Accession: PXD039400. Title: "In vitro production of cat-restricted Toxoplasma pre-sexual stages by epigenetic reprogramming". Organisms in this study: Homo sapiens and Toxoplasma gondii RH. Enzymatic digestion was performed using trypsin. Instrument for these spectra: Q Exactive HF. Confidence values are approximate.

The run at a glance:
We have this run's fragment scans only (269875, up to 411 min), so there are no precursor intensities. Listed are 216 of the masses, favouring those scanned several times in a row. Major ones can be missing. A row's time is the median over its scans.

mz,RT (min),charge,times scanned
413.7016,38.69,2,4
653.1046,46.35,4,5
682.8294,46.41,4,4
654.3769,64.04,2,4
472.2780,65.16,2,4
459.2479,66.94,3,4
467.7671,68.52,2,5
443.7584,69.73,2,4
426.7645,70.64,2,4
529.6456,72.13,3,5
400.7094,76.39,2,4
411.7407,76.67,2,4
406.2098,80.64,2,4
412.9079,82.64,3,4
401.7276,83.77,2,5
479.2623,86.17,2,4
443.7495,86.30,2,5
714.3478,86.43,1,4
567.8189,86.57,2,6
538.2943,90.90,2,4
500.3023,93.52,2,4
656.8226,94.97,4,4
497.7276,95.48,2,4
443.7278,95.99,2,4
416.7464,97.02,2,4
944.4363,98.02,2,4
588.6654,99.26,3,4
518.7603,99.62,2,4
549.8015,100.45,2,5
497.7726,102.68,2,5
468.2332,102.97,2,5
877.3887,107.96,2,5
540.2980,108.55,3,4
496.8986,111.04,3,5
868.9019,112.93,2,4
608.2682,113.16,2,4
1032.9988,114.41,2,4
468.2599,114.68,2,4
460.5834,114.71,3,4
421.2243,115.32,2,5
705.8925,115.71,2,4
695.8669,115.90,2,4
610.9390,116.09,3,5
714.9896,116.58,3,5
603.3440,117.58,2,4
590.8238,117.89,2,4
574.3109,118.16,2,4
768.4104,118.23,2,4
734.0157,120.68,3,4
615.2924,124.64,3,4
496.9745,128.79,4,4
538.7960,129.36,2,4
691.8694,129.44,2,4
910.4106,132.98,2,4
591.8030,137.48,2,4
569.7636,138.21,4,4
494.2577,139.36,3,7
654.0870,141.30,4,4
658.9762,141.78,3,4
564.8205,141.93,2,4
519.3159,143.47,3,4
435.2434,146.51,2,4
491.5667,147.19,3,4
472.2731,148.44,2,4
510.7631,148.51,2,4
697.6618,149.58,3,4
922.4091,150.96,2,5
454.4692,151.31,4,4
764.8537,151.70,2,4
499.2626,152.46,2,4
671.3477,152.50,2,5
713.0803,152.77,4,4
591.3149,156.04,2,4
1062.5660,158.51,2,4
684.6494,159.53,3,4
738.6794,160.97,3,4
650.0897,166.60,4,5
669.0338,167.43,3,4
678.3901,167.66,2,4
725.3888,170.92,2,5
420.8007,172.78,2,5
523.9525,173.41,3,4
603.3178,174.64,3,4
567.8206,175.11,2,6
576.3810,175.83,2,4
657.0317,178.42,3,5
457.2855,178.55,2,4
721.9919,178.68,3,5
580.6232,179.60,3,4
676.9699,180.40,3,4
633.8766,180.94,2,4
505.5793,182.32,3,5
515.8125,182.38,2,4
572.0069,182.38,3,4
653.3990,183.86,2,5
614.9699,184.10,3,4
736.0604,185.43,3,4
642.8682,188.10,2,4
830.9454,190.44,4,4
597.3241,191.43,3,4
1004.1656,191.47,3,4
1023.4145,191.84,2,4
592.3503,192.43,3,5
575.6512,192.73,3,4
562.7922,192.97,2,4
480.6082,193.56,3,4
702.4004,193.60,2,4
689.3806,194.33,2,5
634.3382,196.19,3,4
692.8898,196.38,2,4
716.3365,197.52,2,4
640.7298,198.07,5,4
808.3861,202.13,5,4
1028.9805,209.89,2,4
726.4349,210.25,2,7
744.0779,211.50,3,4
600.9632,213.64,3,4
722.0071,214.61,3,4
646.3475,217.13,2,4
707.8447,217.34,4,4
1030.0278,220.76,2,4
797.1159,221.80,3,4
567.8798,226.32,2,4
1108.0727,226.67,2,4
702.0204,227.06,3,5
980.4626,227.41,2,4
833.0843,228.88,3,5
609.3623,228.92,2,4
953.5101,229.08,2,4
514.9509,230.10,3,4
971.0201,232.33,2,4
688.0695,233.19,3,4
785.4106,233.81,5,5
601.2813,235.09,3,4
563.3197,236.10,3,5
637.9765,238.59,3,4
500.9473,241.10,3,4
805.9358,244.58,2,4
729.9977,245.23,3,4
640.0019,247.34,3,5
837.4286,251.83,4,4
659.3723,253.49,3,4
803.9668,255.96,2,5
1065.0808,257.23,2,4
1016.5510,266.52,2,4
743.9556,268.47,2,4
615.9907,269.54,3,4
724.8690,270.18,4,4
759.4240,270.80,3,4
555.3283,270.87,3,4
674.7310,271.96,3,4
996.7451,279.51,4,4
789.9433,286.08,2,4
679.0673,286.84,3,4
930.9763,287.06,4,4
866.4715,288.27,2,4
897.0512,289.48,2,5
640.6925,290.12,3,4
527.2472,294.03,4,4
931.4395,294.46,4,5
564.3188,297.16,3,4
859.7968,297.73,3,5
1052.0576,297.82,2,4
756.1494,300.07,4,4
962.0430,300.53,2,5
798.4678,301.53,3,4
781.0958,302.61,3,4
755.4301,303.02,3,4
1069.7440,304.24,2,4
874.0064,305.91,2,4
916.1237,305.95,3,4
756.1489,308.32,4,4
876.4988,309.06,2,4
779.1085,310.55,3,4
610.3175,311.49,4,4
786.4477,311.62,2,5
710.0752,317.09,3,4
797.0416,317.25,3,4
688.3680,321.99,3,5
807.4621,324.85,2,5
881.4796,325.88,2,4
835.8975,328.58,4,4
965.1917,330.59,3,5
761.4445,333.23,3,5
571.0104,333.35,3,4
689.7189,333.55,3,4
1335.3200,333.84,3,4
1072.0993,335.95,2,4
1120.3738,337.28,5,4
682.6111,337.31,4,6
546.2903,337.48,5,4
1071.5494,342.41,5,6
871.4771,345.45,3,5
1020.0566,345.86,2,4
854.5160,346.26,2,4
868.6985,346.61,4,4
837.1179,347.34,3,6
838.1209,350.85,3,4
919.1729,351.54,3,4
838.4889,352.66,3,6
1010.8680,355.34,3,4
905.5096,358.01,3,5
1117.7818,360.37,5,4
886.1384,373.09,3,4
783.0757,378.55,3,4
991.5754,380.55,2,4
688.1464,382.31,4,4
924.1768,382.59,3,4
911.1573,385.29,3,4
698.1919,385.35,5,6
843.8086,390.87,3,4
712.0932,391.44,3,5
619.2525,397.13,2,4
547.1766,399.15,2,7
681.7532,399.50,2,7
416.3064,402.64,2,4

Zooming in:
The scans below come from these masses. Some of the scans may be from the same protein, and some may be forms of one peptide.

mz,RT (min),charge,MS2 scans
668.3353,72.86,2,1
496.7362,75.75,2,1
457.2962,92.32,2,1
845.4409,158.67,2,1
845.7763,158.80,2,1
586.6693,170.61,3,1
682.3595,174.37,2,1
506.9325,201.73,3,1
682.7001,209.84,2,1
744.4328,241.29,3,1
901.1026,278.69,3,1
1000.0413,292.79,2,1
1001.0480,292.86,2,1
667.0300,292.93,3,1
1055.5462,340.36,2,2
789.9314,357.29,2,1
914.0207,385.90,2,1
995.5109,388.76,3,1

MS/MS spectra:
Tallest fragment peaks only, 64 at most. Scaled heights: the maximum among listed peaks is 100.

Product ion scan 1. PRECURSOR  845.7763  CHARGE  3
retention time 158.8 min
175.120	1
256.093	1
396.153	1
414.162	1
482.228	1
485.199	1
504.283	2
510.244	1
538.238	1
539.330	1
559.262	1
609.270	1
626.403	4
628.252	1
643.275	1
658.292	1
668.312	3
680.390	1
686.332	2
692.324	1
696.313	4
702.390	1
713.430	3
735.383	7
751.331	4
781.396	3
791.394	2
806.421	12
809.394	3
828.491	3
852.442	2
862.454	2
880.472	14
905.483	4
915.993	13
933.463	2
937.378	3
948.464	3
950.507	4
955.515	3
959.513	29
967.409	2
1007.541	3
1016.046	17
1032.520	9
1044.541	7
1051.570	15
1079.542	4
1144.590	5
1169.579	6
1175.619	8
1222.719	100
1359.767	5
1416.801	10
Peptide: DSASAALSAGSQAGHPGELLSPQILR as its M+2 isotope
Estimated confidence: fairly high
Other possibilities: nothing close
Source protein: HEAT repeat-containing protein (TGVEG_244040, V4Z8K9, Toxoplasma gondii)
Peak assignments: 175.120: y1, 256.093: b3-H2O, 414.162: b5-H2O, 485.199: b6-H2O, 626.403: y5, 680.390: y12 2+, 696.313: b16-NH3 2+, 713.430: y6, 880.472: y17 2+, 915.993: y18 2+, 950.507: y19-H2O 2+, 959.513: y19 2+, 1007.541: y20-NH3 2+, 1016.046: y20 2+, 1051.570: y21 2+, 1222.719: y11, 1359.767: y12, 1416.801: y13

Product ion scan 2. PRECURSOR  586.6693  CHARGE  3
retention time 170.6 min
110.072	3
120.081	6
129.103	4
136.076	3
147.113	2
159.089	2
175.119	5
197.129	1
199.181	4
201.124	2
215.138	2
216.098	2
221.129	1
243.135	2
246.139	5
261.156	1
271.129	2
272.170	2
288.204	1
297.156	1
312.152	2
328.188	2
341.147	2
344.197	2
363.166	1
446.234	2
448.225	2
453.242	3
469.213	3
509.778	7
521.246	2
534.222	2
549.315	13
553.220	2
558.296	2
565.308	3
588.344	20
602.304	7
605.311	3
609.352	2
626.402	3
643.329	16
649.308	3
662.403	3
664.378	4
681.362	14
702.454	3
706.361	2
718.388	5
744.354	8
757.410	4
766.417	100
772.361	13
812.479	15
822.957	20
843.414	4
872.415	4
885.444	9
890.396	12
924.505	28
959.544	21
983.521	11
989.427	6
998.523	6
Peptide: IIGLTLETRPDFINR
Estimated confidence: fairly high
Other possibilities: nothing close
Source protein: tRNA carboxymethyluridine synthase (BN1205_106890, B6KR58, Toxoplasma gondii)
Peak assignments: 120.081: Imm-F, 175.119: y1, 197.129: LT-H2O internal, 199.181: a2, 215.138: LT internal, 243.135: LE internal, 509.778: y8 2+, 549.315: y4, 681.362: y11 2+, 757.410: y13-H2O 2+, 766.417: y13 2+, 822.957: y14 2+

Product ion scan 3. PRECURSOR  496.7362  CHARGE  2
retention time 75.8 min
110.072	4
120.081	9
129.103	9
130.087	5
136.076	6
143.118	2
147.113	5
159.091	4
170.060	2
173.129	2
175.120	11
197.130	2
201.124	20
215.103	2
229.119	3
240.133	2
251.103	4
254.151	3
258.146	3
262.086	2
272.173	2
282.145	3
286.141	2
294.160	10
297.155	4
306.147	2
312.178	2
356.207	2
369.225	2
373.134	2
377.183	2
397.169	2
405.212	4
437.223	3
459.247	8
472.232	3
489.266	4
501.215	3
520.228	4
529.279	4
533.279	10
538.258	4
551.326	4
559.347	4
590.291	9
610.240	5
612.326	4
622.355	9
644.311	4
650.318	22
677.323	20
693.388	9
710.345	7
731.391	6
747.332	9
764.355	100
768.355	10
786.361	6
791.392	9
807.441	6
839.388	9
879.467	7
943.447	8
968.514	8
Peptide: DISSMFHR
Estimated confidence: high
Other possibilities: nothing close
Source protein: Uncharacterized protein (BN1205_049120, B9Q0X2, Toxoplasma gondii)
Peak assignments: 110.072: Imm-H, 120.081: Imm-F, 175.120: y1, 201.124: a2, 229.119: b2, 312.178: y2, 459.247: y3, 590.291: y4, 677.323: y5, 747.332: y6-NH3, 764.355: y6

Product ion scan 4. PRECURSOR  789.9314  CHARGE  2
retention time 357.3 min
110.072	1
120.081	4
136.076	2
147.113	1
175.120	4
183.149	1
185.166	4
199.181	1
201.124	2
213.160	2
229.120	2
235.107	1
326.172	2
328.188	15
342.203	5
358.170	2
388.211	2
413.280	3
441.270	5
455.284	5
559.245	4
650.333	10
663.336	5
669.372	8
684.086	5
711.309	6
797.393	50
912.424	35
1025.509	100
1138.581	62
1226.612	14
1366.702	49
Peptide: LVDLLLDFFQAER
Estimated confidence: high
Other possibilities: nothing close
Source protein: HEAT repeat-containing protein (TGVEG_244040, V4Z8K9, Toxoplasma gondii)
Peak assignments: 120.081: Imm-F, 175.120: y1, 185.166: a2, 201.124: DL-CO internal, 213.160: b2, 229.120: DL internal, 328.188: b3, 342.203: DLL internal, 358.170: y3-NH3, 413.280: a4, 441.270: b4, 455.284: DLLL internal, 650.333: y5, 797.393: y6, 912.424: y7, 1025.509: y8, 1138.581: y9, 1366.702: y11

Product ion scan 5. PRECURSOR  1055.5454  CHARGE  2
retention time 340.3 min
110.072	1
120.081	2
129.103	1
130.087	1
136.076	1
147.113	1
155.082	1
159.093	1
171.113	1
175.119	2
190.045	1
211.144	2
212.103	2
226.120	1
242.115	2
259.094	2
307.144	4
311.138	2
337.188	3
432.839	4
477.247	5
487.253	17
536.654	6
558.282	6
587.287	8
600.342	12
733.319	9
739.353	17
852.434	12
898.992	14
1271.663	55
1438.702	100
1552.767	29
Peptide: VAQTSALPFLNDIFDGIC(+57.02)K as its M+1 isotope
Estimated confidence: high
Other possibilities: nothing close
Source protein: HEAT repeat-containing protein (TGVEG_244040, V4Z8K9, Toxoplasma gondii)
Peak assignments: 120.081: Imm-F, 129.103: y1-H2O, 130.087: y1-NH3, 147.113: y1, 171.113: b2, 211.144: LP internal, 307.144: y2, 477.247: y4, 487.253: b5, 558.282: b6, 587.287: PFLND internal, 739.353: y6, 852.434: y7, 1438.702: y12

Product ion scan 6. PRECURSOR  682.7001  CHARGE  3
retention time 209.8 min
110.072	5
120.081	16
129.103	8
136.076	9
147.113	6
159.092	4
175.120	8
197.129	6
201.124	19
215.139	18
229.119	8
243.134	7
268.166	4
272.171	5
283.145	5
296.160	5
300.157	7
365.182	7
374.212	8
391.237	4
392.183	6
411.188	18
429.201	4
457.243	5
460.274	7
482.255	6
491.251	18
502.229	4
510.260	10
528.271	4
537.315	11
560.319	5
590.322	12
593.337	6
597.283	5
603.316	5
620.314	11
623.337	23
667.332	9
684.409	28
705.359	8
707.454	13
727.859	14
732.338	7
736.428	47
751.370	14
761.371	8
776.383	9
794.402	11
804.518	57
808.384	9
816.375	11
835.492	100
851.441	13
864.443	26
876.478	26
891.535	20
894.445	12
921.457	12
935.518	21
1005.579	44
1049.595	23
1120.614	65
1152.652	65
Peptide: DLFYAANVFNSPPPLRPK
Estimated confidence: fairly high
Other possibilities: nothing close
Source protein: tRNA carboxymethyluridine synthase (BN1205_106890, B6KR58, Toxoplasma gondii)
Peak assignments: 120.081: Imm-F, 129.103: y1-H2O, 136.076: Imm-Y, 147.113: y1, 201.124: a2, 229.119: b2, 707.454: y6, 804.518: y7, 891.535: y8, 894.445: b8, 1005.579: y9, 1152.652: y10

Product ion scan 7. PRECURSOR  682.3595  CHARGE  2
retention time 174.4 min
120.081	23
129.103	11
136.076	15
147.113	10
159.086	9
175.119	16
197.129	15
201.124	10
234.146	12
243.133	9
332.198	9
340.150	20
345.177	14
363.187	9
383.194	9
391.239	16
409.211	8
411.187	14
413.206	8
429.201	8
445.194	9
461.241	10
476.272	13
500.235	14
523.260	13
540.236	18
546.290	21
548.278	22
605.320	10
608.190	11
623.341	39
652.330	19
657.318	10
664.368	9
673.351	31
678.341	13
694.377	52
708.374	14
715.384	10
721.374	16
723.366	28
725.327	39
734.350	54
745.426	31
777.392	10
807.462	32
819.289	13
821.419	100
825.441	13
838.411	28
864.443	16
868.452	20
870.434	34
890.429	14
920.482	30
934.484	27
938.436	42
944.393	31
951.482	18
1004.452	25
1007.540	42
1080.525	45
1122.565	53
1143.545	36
Peptide: QLDAELAFLESK
Estimated confidence: high
Other possibilities: nothing close
Source protein: MI domain-containing protein (BN1205_061300, A0A0F7V9X2, Toxoplasma gondii)
Peak assignments: 120.081: Imm-F, 129.103: y1-H2O, 147.113: y1, 234.146: y2, 332.198: LAF internal, 340.150: b3-NH3, 345.177: y3-H2O, 363.187: y3, 411.187: b4-NH3, 429.201: LDAE internal, 461.241: ELAF internal, 476.272: y4, 540.236: b5-NH3, 623.341: y5, 652.330: b6-H2O, 673.351: precursor-H2O 2+, 694.377: y6, 723.366: b7-H2O, 807.462: y7, 870.434: b8-H2O, 1007.540: y9, 1122.565: y10

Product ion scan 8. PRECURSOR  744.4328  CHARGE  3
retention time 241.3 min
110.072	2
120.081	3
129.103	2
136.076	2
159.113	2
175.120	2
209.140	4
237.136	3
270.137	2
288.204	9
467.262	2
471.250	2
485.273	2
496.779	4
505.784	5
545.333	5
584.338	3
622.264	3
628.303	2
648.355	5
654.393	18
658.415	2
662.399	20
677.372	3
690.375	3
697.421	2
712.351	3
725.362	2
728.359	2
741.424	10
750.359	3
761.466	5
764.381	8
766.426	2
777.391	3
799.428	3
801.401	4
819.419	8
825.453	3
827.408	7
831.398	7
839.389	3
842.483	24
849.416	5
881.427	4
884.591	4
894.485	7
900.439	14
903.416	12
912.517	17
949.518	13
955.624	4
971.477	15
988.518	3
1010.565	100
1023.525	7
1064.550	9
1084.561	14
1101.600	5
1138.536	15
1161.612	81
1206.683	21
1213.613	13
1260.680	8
Peptide: AALTQVLSGALPVPATSPALTPR
Estimated confidence: fairly high
Other possibilities: nothing close
Source protein: MI domain-containing protein (BN1205_061300, A0A0F7V9X2, Toxoplasma gondii)
Peak assignments: 175.120: y1, 467.262: b5-H2O, 485.273: b5, 496.779: y10-H2O 2+, 505.784: y10 2+, 584.338: b6, 654.393: y6, 697.421: b7, 741.424: y7, 825.453: y8-NH3, 842.483: y8, 912.517: b10, 1010.565: y10, 1206.683: y12

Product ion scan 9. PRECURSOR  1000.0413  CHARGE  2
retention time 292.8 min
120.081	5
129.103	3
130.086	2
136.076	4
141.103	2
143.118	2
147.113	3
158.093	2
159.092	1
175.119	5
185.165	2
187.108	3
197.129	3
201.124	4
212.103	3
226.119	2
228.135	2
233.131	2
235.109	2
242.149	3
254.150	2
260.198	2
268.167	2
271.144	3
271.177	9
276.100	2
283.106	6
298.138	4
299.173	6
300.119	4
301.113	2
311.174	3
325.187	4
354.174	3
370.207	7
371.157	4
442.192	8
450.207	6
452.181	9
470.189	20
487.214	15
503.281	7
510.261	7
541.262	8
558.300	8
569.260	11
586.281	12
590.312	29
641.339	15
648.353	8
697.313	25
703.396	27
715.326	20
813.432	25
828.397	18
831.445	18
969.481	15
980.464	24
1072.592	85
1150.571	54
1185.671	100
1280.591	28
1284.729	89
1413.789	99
Peptide: VSEGNVEVILQQISQEVK
Estimated confidence: high
Other possibilities: nothing close
Source protein: MI domain-containing protein (BN1205_061300, A0A0F7V9X2, Toxoplasma gondii)
Peak assignments: 129.103: y1-H2O, 130.086: y1-NH3, 147.113: y1, 187.108: b2, 201.124: IS internal, 242.149: LQ internal, 298.138: b3-H2O, 301.113: EGN internal, 370.207: LQQ internal, 470.189: b5-NH3, 487.214: b5, 503.281: y4, 569.260: b6-NH3, 586.281: b6, 590.312: y5, 697.313: b7-H2O, 703.396: y6, 715.326: b7, 813.432: y7-H2O, 831.445: y7, 1072.592: y9, 1185.671: y10, 1284.729: y11, 1413.789: y12

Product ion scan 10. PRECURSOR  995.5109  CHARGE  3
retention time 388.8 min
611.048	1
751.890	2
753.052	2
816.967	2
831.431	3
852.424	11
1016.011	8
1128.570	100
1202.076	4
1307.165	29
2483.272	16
Peptide: ELEPLFPQIVDSVLQC(+57.02)VADREEEIR
Estimated confidence: low
Other possibilities: nothing close
Source protein: HEAT repeat-containing protein (TGVEG_244040, V4Z8K9, Toxoplasma gondii), if the peptide is right
Peak assignments: 831.431: y6, 852.424: y14 2+, 1016.011: y17 2+, 1128.570: y19 2+, 1307.165: y22 2+

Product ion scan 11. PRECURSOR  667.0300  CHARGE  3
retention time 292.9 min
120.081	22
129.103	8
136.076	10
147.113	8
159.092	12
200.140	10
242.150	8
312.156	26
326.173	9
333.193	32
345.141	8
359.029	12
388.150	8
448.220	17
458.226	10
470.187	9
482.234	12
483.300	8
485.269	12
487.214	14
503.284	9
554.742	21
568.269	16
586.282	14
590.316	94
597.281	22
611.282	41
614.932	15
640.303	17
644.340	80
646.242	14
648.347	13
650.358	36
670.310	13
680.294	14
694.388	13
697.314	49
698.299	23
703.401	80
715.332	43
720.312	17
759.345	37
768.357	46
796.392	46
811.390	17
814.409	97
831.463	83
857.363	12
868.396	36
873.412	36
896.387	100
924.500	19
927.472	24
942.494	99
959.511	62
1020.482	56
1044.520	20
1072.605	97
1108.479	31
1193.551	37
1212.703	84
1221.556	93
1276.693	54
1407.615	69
Same neutral mass as scan 9, in a different charge state and at about the same time. Recurring here: scan 9's b6, b7, y1, y4, y5, y6, y7 and y9.
Peptide: VSEGNVEVILQQISQEVK
Estimated confidence: high
Other possibilities: nothing close
Source protein: MI domain-containing protein (BN1205_061300, A0A0F7V9X2, Toxoplasma gondii)
Peak assignments: 129.103: y1-H2O, 147.113: y1, 242.150: LQ internal, 345.141: SQE internal, 388.150: SEGN internal, 458.226: ISQE internal, 470.187: b5-NH3, 485.269: y4-H2O, 487.214: b5, 503.284: y4, 568.269: b6-H2O, 586.282: b6, 590.316: y5, 697.314: b7-H2O, 698.299: b7-NH3, 703.401: y6, 715.332: b7, 796.392: b8-H2O, 814.409: b8, 831.463: y7, 927.472: b9, 942.494: y8-NH3, 959.511: y8, 1072.605: y9
Looks chimeric with: YDTEHLHPDLWQIFDNPVDWK/4 at m/z 667.82, with 333.193: y2, 448.220: y3, 644.340: y5, 873.412: y7, 896.387: b7, 1020.482: y8, 1108.479: b9, 1221.556: b10

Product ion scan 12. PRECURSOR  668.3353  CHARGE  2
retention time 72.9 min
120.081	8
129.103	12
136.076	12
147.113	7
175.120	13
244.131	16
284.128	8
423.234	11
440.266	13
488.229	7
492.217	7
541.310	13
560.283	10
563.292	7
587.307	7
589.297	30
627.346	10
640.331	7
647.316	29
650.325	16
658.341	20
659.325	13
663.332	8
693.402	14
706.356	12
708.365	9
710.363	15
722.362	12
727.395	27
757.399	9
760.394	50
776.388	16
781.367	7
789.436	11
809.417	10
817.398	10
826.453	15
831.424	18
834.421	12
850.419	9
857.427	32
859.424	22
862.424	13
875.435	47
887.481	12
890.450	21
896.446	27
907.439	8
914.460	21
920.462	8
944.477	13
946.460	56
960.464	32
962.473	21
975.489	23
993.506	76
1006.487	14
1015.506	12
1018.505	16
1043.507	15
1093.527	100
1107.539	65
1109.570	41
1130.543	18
Peptide: N(+0.98)GVAPSTAVDFTR
Estimated confidence: fairly high
Other possibilities: EPPADVWTPPAR - very low
Source protein: tRNA carboxymethyluridine synthase (BN1205_106890, B6KR58, Toxoplasma gondii)
Peak assignments for the leading candidate: 120.081: Imm-F, 175.120: y1, 244.131: a3, 423.234: y3, 659.325: precursor-H2O 2+, 708.365: y6, 781.367: b9-NH3, 809.417: y7, 896.446: y8, 975.489: y9-H2O, 993.506: y9

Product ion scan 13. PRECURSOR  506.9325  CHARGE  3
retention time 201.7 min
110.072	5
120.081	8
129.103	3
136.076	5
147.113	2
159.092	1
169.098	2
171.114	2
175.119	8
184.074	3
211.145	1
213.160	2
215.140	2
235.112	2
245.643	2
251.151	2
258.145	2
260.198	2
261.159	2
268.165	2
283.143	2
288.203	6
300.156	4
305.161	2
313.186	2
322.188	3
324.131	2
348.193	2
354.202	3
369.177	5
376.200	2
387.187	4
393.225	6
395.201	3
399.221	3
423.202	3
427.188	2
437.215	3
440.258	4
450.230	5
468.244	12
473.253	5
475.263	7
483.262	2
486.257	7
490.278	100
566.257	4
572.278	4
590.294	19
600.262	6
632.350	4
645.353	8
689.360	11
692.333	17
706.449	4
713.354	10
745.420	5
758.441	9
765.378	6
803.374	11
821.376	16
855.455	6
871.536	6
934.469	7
Peptide: VSVAEVLESDPAFR
Estimated confidence: high
Other possibilities: nothing close
Source protein: Uncharacterized protein (BN1205_049120, B9Q0X2, Toxoplasma gondii)
Peak assignments: 120.081: Imm-F, 169.098: b2-H2O, 171.114: VA internal, 175.119: y1, 213.160: VL internal, 245.643: y4 2+, 258.145: SVA internal, 268.165: b3-H2O, 300.156: VAE internal, 305.161: y2-NH3, 322.188: y2, 376.200: y3-NH3, 387.187: SVAE internal, 393.225: y3, 468.244: b5-H2O, 473.253: y4-NH3, 486.257: b5, 490.278: y4, 692.333: y6, 803.374: y7-H2O, 821.376: y7, 934.469: y8
Looks chimeric with: LPEMELLVDSVNR/3 at m/z 505.60, with 211.145: b2, 475.263: y4, 590.294: y5, 689.360: y6, 713.354: b6

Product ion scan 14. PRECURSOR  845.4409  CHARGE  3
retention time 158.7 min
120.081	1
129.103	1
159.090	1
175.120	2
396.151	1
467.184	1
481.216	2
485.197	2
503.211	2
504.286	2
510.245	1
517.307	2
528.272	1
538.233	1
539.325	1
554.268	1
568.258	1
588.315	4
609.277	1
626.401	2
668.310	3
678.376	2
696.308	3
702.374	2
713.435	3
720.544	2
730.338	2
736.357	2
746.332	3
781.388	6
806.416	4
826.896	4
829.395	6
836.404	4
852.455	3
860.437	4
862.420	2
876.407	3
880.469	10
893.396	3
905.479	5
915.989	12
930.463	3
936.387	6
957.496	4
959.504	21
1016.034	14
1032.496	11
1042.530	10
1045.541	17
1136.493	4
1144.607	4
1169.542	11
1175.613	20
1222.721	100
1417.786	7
Peptide: DSASAALSAGSQAGHPGELLSPQILR as its M+1 isotope
Estimated confidence: fairly high
Other possibilities: nothing close
Source protein: HEAT repeat-containing protein (TGVEG_244040, V4Z8K9, Toxoplasma gondii)
Peak assignments: 175.120: y1, 485.197: b6-H2O, 503.211: b6, 626.401: y5, 696.308: b16-NH3 2+, 713.435: y6, 880.469: y17 2+, 915.989: y18 2+, 959.504: y19 2+, 1016.034: y20 2+, 1222.721: y11

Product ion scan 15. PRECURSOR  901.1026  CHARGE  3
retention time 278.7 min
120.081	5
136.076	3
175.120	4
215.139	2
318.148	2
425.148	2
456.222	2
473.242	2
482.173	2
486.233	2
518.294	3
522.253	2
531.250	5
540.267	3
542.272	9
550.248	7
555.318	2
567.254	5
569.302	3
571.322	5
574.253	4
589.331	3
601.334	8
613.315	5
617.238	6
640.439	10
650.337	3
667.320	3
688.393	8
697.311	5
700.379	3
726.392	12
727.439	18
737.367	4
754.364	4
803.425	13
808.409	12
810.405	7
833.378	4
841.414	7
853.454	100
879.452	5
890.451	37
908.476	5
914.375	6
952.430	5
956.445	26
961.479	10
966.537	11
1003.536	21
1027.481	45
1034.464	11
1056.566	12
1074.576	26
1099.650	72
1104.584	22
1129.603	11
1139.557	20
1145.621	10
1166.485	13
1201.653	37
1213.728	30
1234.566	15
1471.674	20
Peptide: AHELDTSC(+57.02)LFSEYAALSDVATLER as its M+3 isotope
Estimated confidence: fairly high
Other possibilities: nothing close
Source protein: HEAT repeat-containing protein (TGVEG_244040, V4Z8K9, Toxoplasma gondii)
Peak assignments: 120.081: Imm-F, 136.076: Imm-Y, 175.120: y1, 518.294: y4, 571.322: y5-H2O, 589.331: y5, 688.393: y6, 754.364: y14-NH3 2+, 803.425: y7, 890.451: y8, 914.375: b8, 1003.536: y9, 1056.566: y10-H2O, 1074.576: y10, 1145.621: y11

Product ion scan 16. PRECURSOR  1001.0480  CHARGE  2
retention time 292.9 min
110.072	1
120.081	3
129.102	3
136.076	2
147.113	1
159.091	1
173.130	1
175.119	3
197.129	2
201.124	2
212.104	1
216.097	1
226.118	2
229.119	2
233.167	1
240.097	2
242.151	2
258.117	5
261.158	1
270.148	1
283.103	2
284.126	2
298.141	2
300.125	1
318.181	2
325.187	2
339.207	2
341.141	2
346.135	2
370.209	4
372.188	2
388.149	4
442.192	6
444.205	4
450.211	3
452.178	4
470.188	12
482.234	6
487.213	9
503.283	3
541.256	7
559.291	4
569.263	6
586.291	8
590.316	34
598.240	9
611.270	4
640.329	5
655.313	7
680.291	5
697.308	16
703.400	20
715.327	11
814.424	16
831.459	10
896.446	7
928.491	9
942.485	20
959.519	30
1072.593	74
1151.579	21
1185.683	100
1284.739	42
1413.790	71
Peptide: VSEGNVEVILQQISQEVK as its M+2 isotope
Estimated confidence: high
Other possibilities: nothing close
Source protein: MI domain-containing protein (BN1205_061300, A0A0F7V9X2, Toxoplasma gondii)
Peak assignments: 129.102: y1-H2O, 147.113: y1, 173.130: IS-CO internal, 201.124: IS internal, 216.097: SQ internal, 229.119: VE internal, 242.151: LQ internal, 298.141: b3-H2O, 370.209: LQQ internal, 388.149: SEGN internal, 470.188: b5-NH3, 487.213: b5, 503.283: y4, 569.263: b6-NH3, 590.316: y5, 703.400: y6, 715.327: b7, 814.424: y7-NH3, 831.459: y7, 942.485: y8-NH3, 959.519: y8, 1072.593: y9, 1185.683: y10, 1413.790: y12

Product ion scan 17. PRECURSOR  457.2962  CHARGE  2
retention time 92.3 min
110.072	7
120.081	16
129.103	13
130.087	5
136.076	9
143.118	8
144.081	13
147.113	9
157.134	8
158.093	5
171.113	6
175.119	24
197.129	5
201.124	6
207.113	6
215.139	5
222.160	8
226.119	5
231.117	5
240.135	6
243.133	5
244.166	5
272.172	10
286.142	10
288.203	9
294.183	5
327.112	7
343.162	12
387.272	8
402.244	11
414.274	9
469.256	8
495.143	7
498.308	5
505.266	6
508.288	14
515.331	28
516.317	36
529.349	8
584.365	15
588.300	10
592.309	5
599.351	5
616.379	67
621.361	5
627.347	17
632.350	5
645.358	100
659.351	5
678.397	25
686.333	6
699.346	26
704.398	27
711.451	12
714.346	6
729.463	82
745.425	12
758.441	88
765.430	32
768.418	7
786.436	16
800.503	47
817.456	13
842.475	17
Peptide: LALTLVQR
Estimated confidence: fairly high
Other possibilities: nothing close
Source protein: HEAT repeat-containing protein (TGVEG_244040, V4Z8K9, Toxoplasma gondii)
Peak assignments: 157.134: a2, 158.093: y1-NH3, 175.119: y1, 402.244: y3, 498.308: y4-NH3, 515.331: y4, 599.351: y5-NH3, 616.379: y5, 711.451: y6-H2O, 729.463: y6, 800.503: y7

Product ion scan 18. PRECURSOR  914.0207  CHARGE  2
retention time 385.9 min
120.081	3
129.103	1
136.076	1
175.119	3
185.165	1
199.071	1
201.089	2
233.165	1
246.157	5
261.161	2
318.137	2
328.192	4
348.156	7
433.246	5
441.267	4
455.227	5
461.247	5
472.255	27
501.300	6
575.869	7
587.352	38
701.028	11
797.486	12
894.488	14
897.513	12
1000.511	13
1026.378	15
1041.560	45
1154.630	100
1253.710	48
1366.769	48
Peptide: EAFLLVLEDVLLPEAR
Estimated confidence: high
Other possibilities: nothing close
Source protein: MI domain-containing protein (BN1205_061300, A0A0F7V9X2, Toxoplasma gondii)
Peak assignments: 120.081: Imm-F, 175.119: y1, 201.089: b2, 233.165: FL-CO internal, 246.157: y2, 261.161: FL internal, 348.156: b3, 433.246: a4, 455.227: y4-NH3, 461.247: b4, 472.255: y4, 797.486: y7, 894.488: y8-H2O, 897.513: b8-H2O, 1041.560: y9, 1154.630: y10, 1253.710: y11, 1366.769: y12

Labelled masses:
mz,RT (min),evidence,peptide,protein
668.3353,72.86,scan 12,N(+0.98)GVAPSTAVDFTR,tRNA carboxymethyluridine synthase (B6KR58)
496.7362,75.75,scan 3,DISSMFHR,Uncharacterized protein (B9Q0X2)
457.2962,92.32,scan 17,LALTLVQR,HEAT repeat-containing protein (V4Z8K9)
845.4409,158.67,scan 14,DSASAALSAGSQAGHPGELLSPQILR as its M+1 isotope,HEAT repeat-containing protein (V4Z8K9)
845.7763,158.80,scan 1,DSASAALSAGSQAGHPGELLSPQILR as its M+2 isotope,HEAT repeat-containing protein (V4Z8K9)
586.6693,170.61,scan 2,IIGLTLETRPDFINR,tRNA carboxymethyluridine synthase (B6KR58)
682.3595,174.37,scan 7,QLDAELAFLESK,MI domain-containing protein (A0A0F7V9X2)
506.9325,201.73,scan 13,VSVAEVLESDPAFR,Uncharacterized protein (B9Q0X2)
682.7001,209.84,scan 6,DLFYAANVFNSPPPLRPK,tRNA carboxymethyluridine synthase (B6KR58)
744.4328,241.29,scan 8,AALTQVLSGALPVPATSPALTPR,MI domain-containing protein (A0A0F7V9X2)
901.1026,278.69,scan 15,AHELDTSC(+57.02)LFSEYAALSDVATLER as its M+3 isotope,HEAT repeat-containing protein (V4Z8K9)
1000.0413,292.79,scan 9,VSEGNVEVILQQISQEVK,MI domain-containing protein (A0A0F7V9X2)
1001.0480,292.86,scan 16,VSEGNVEVILQQISQEVK as its M+2 isotope,MI domain-containing protein (A0A0F7V9X2)
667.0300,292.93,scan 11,VSEGNVEVILQQISQEVK,MI domain-containing protein (A0A0F7V9X2)
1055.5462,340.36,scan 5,VAQTSALPFLNDIFDGIC(+57.02)K as its M+1 isotope,HEAT repeat-containing protein (V4Z8K9)
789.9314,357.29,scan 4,LVDLLLDFFQAER,HEAT repeat-containing protein (V4Z8K9)
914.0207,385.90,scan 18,EAFLLVLEDVLLPEAR,MI domain-containing protein (A0A0F7V9X2)
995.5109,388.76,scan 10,ELEPLFPQIVDSVLQC(+57.02)VADREEEIR (uncertain),"HEAT repeat-containing protein (V4Z8K9), if the peptide is right"

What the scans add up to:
- Scans 1, 4, 5, 14, 15 and 17: 5 peptides of HEAT repeat-containing protein (TGVEG_244040, V4Z8K9, Toxoplasma gondii). These scans cover residues 7-32, 204-222, 935-947, 1146-1153 and 1465-1488 of its 1523 residues. Scan 10 may belong here too.
- Scans 2, 6 and 12: 3 peptides of tRNA carboxymethyluridine synthase (BN1205_106890, B6KR58, Toxoplasma gondii). These scans cover residues 132-144, 373-390 and 407-421 of its 999 residues.
- Scans 3 and 13: 2 peptides of Uncharacterized protein (BN1205_049120, B9Q0X2, Toxoplasma gondii). These scans cover residues 57-64 and 86-99 of its 134 residues.
- Scans 7, 8, 9, 11, 16 and 18: 4 peptides of MI domain-containing protein (BN1205_061300, A0A0F7V9X2, Toxoplasma gondii). These scans cover residues 270-281, 558-598 and 1175-1190 of its 1261 residues.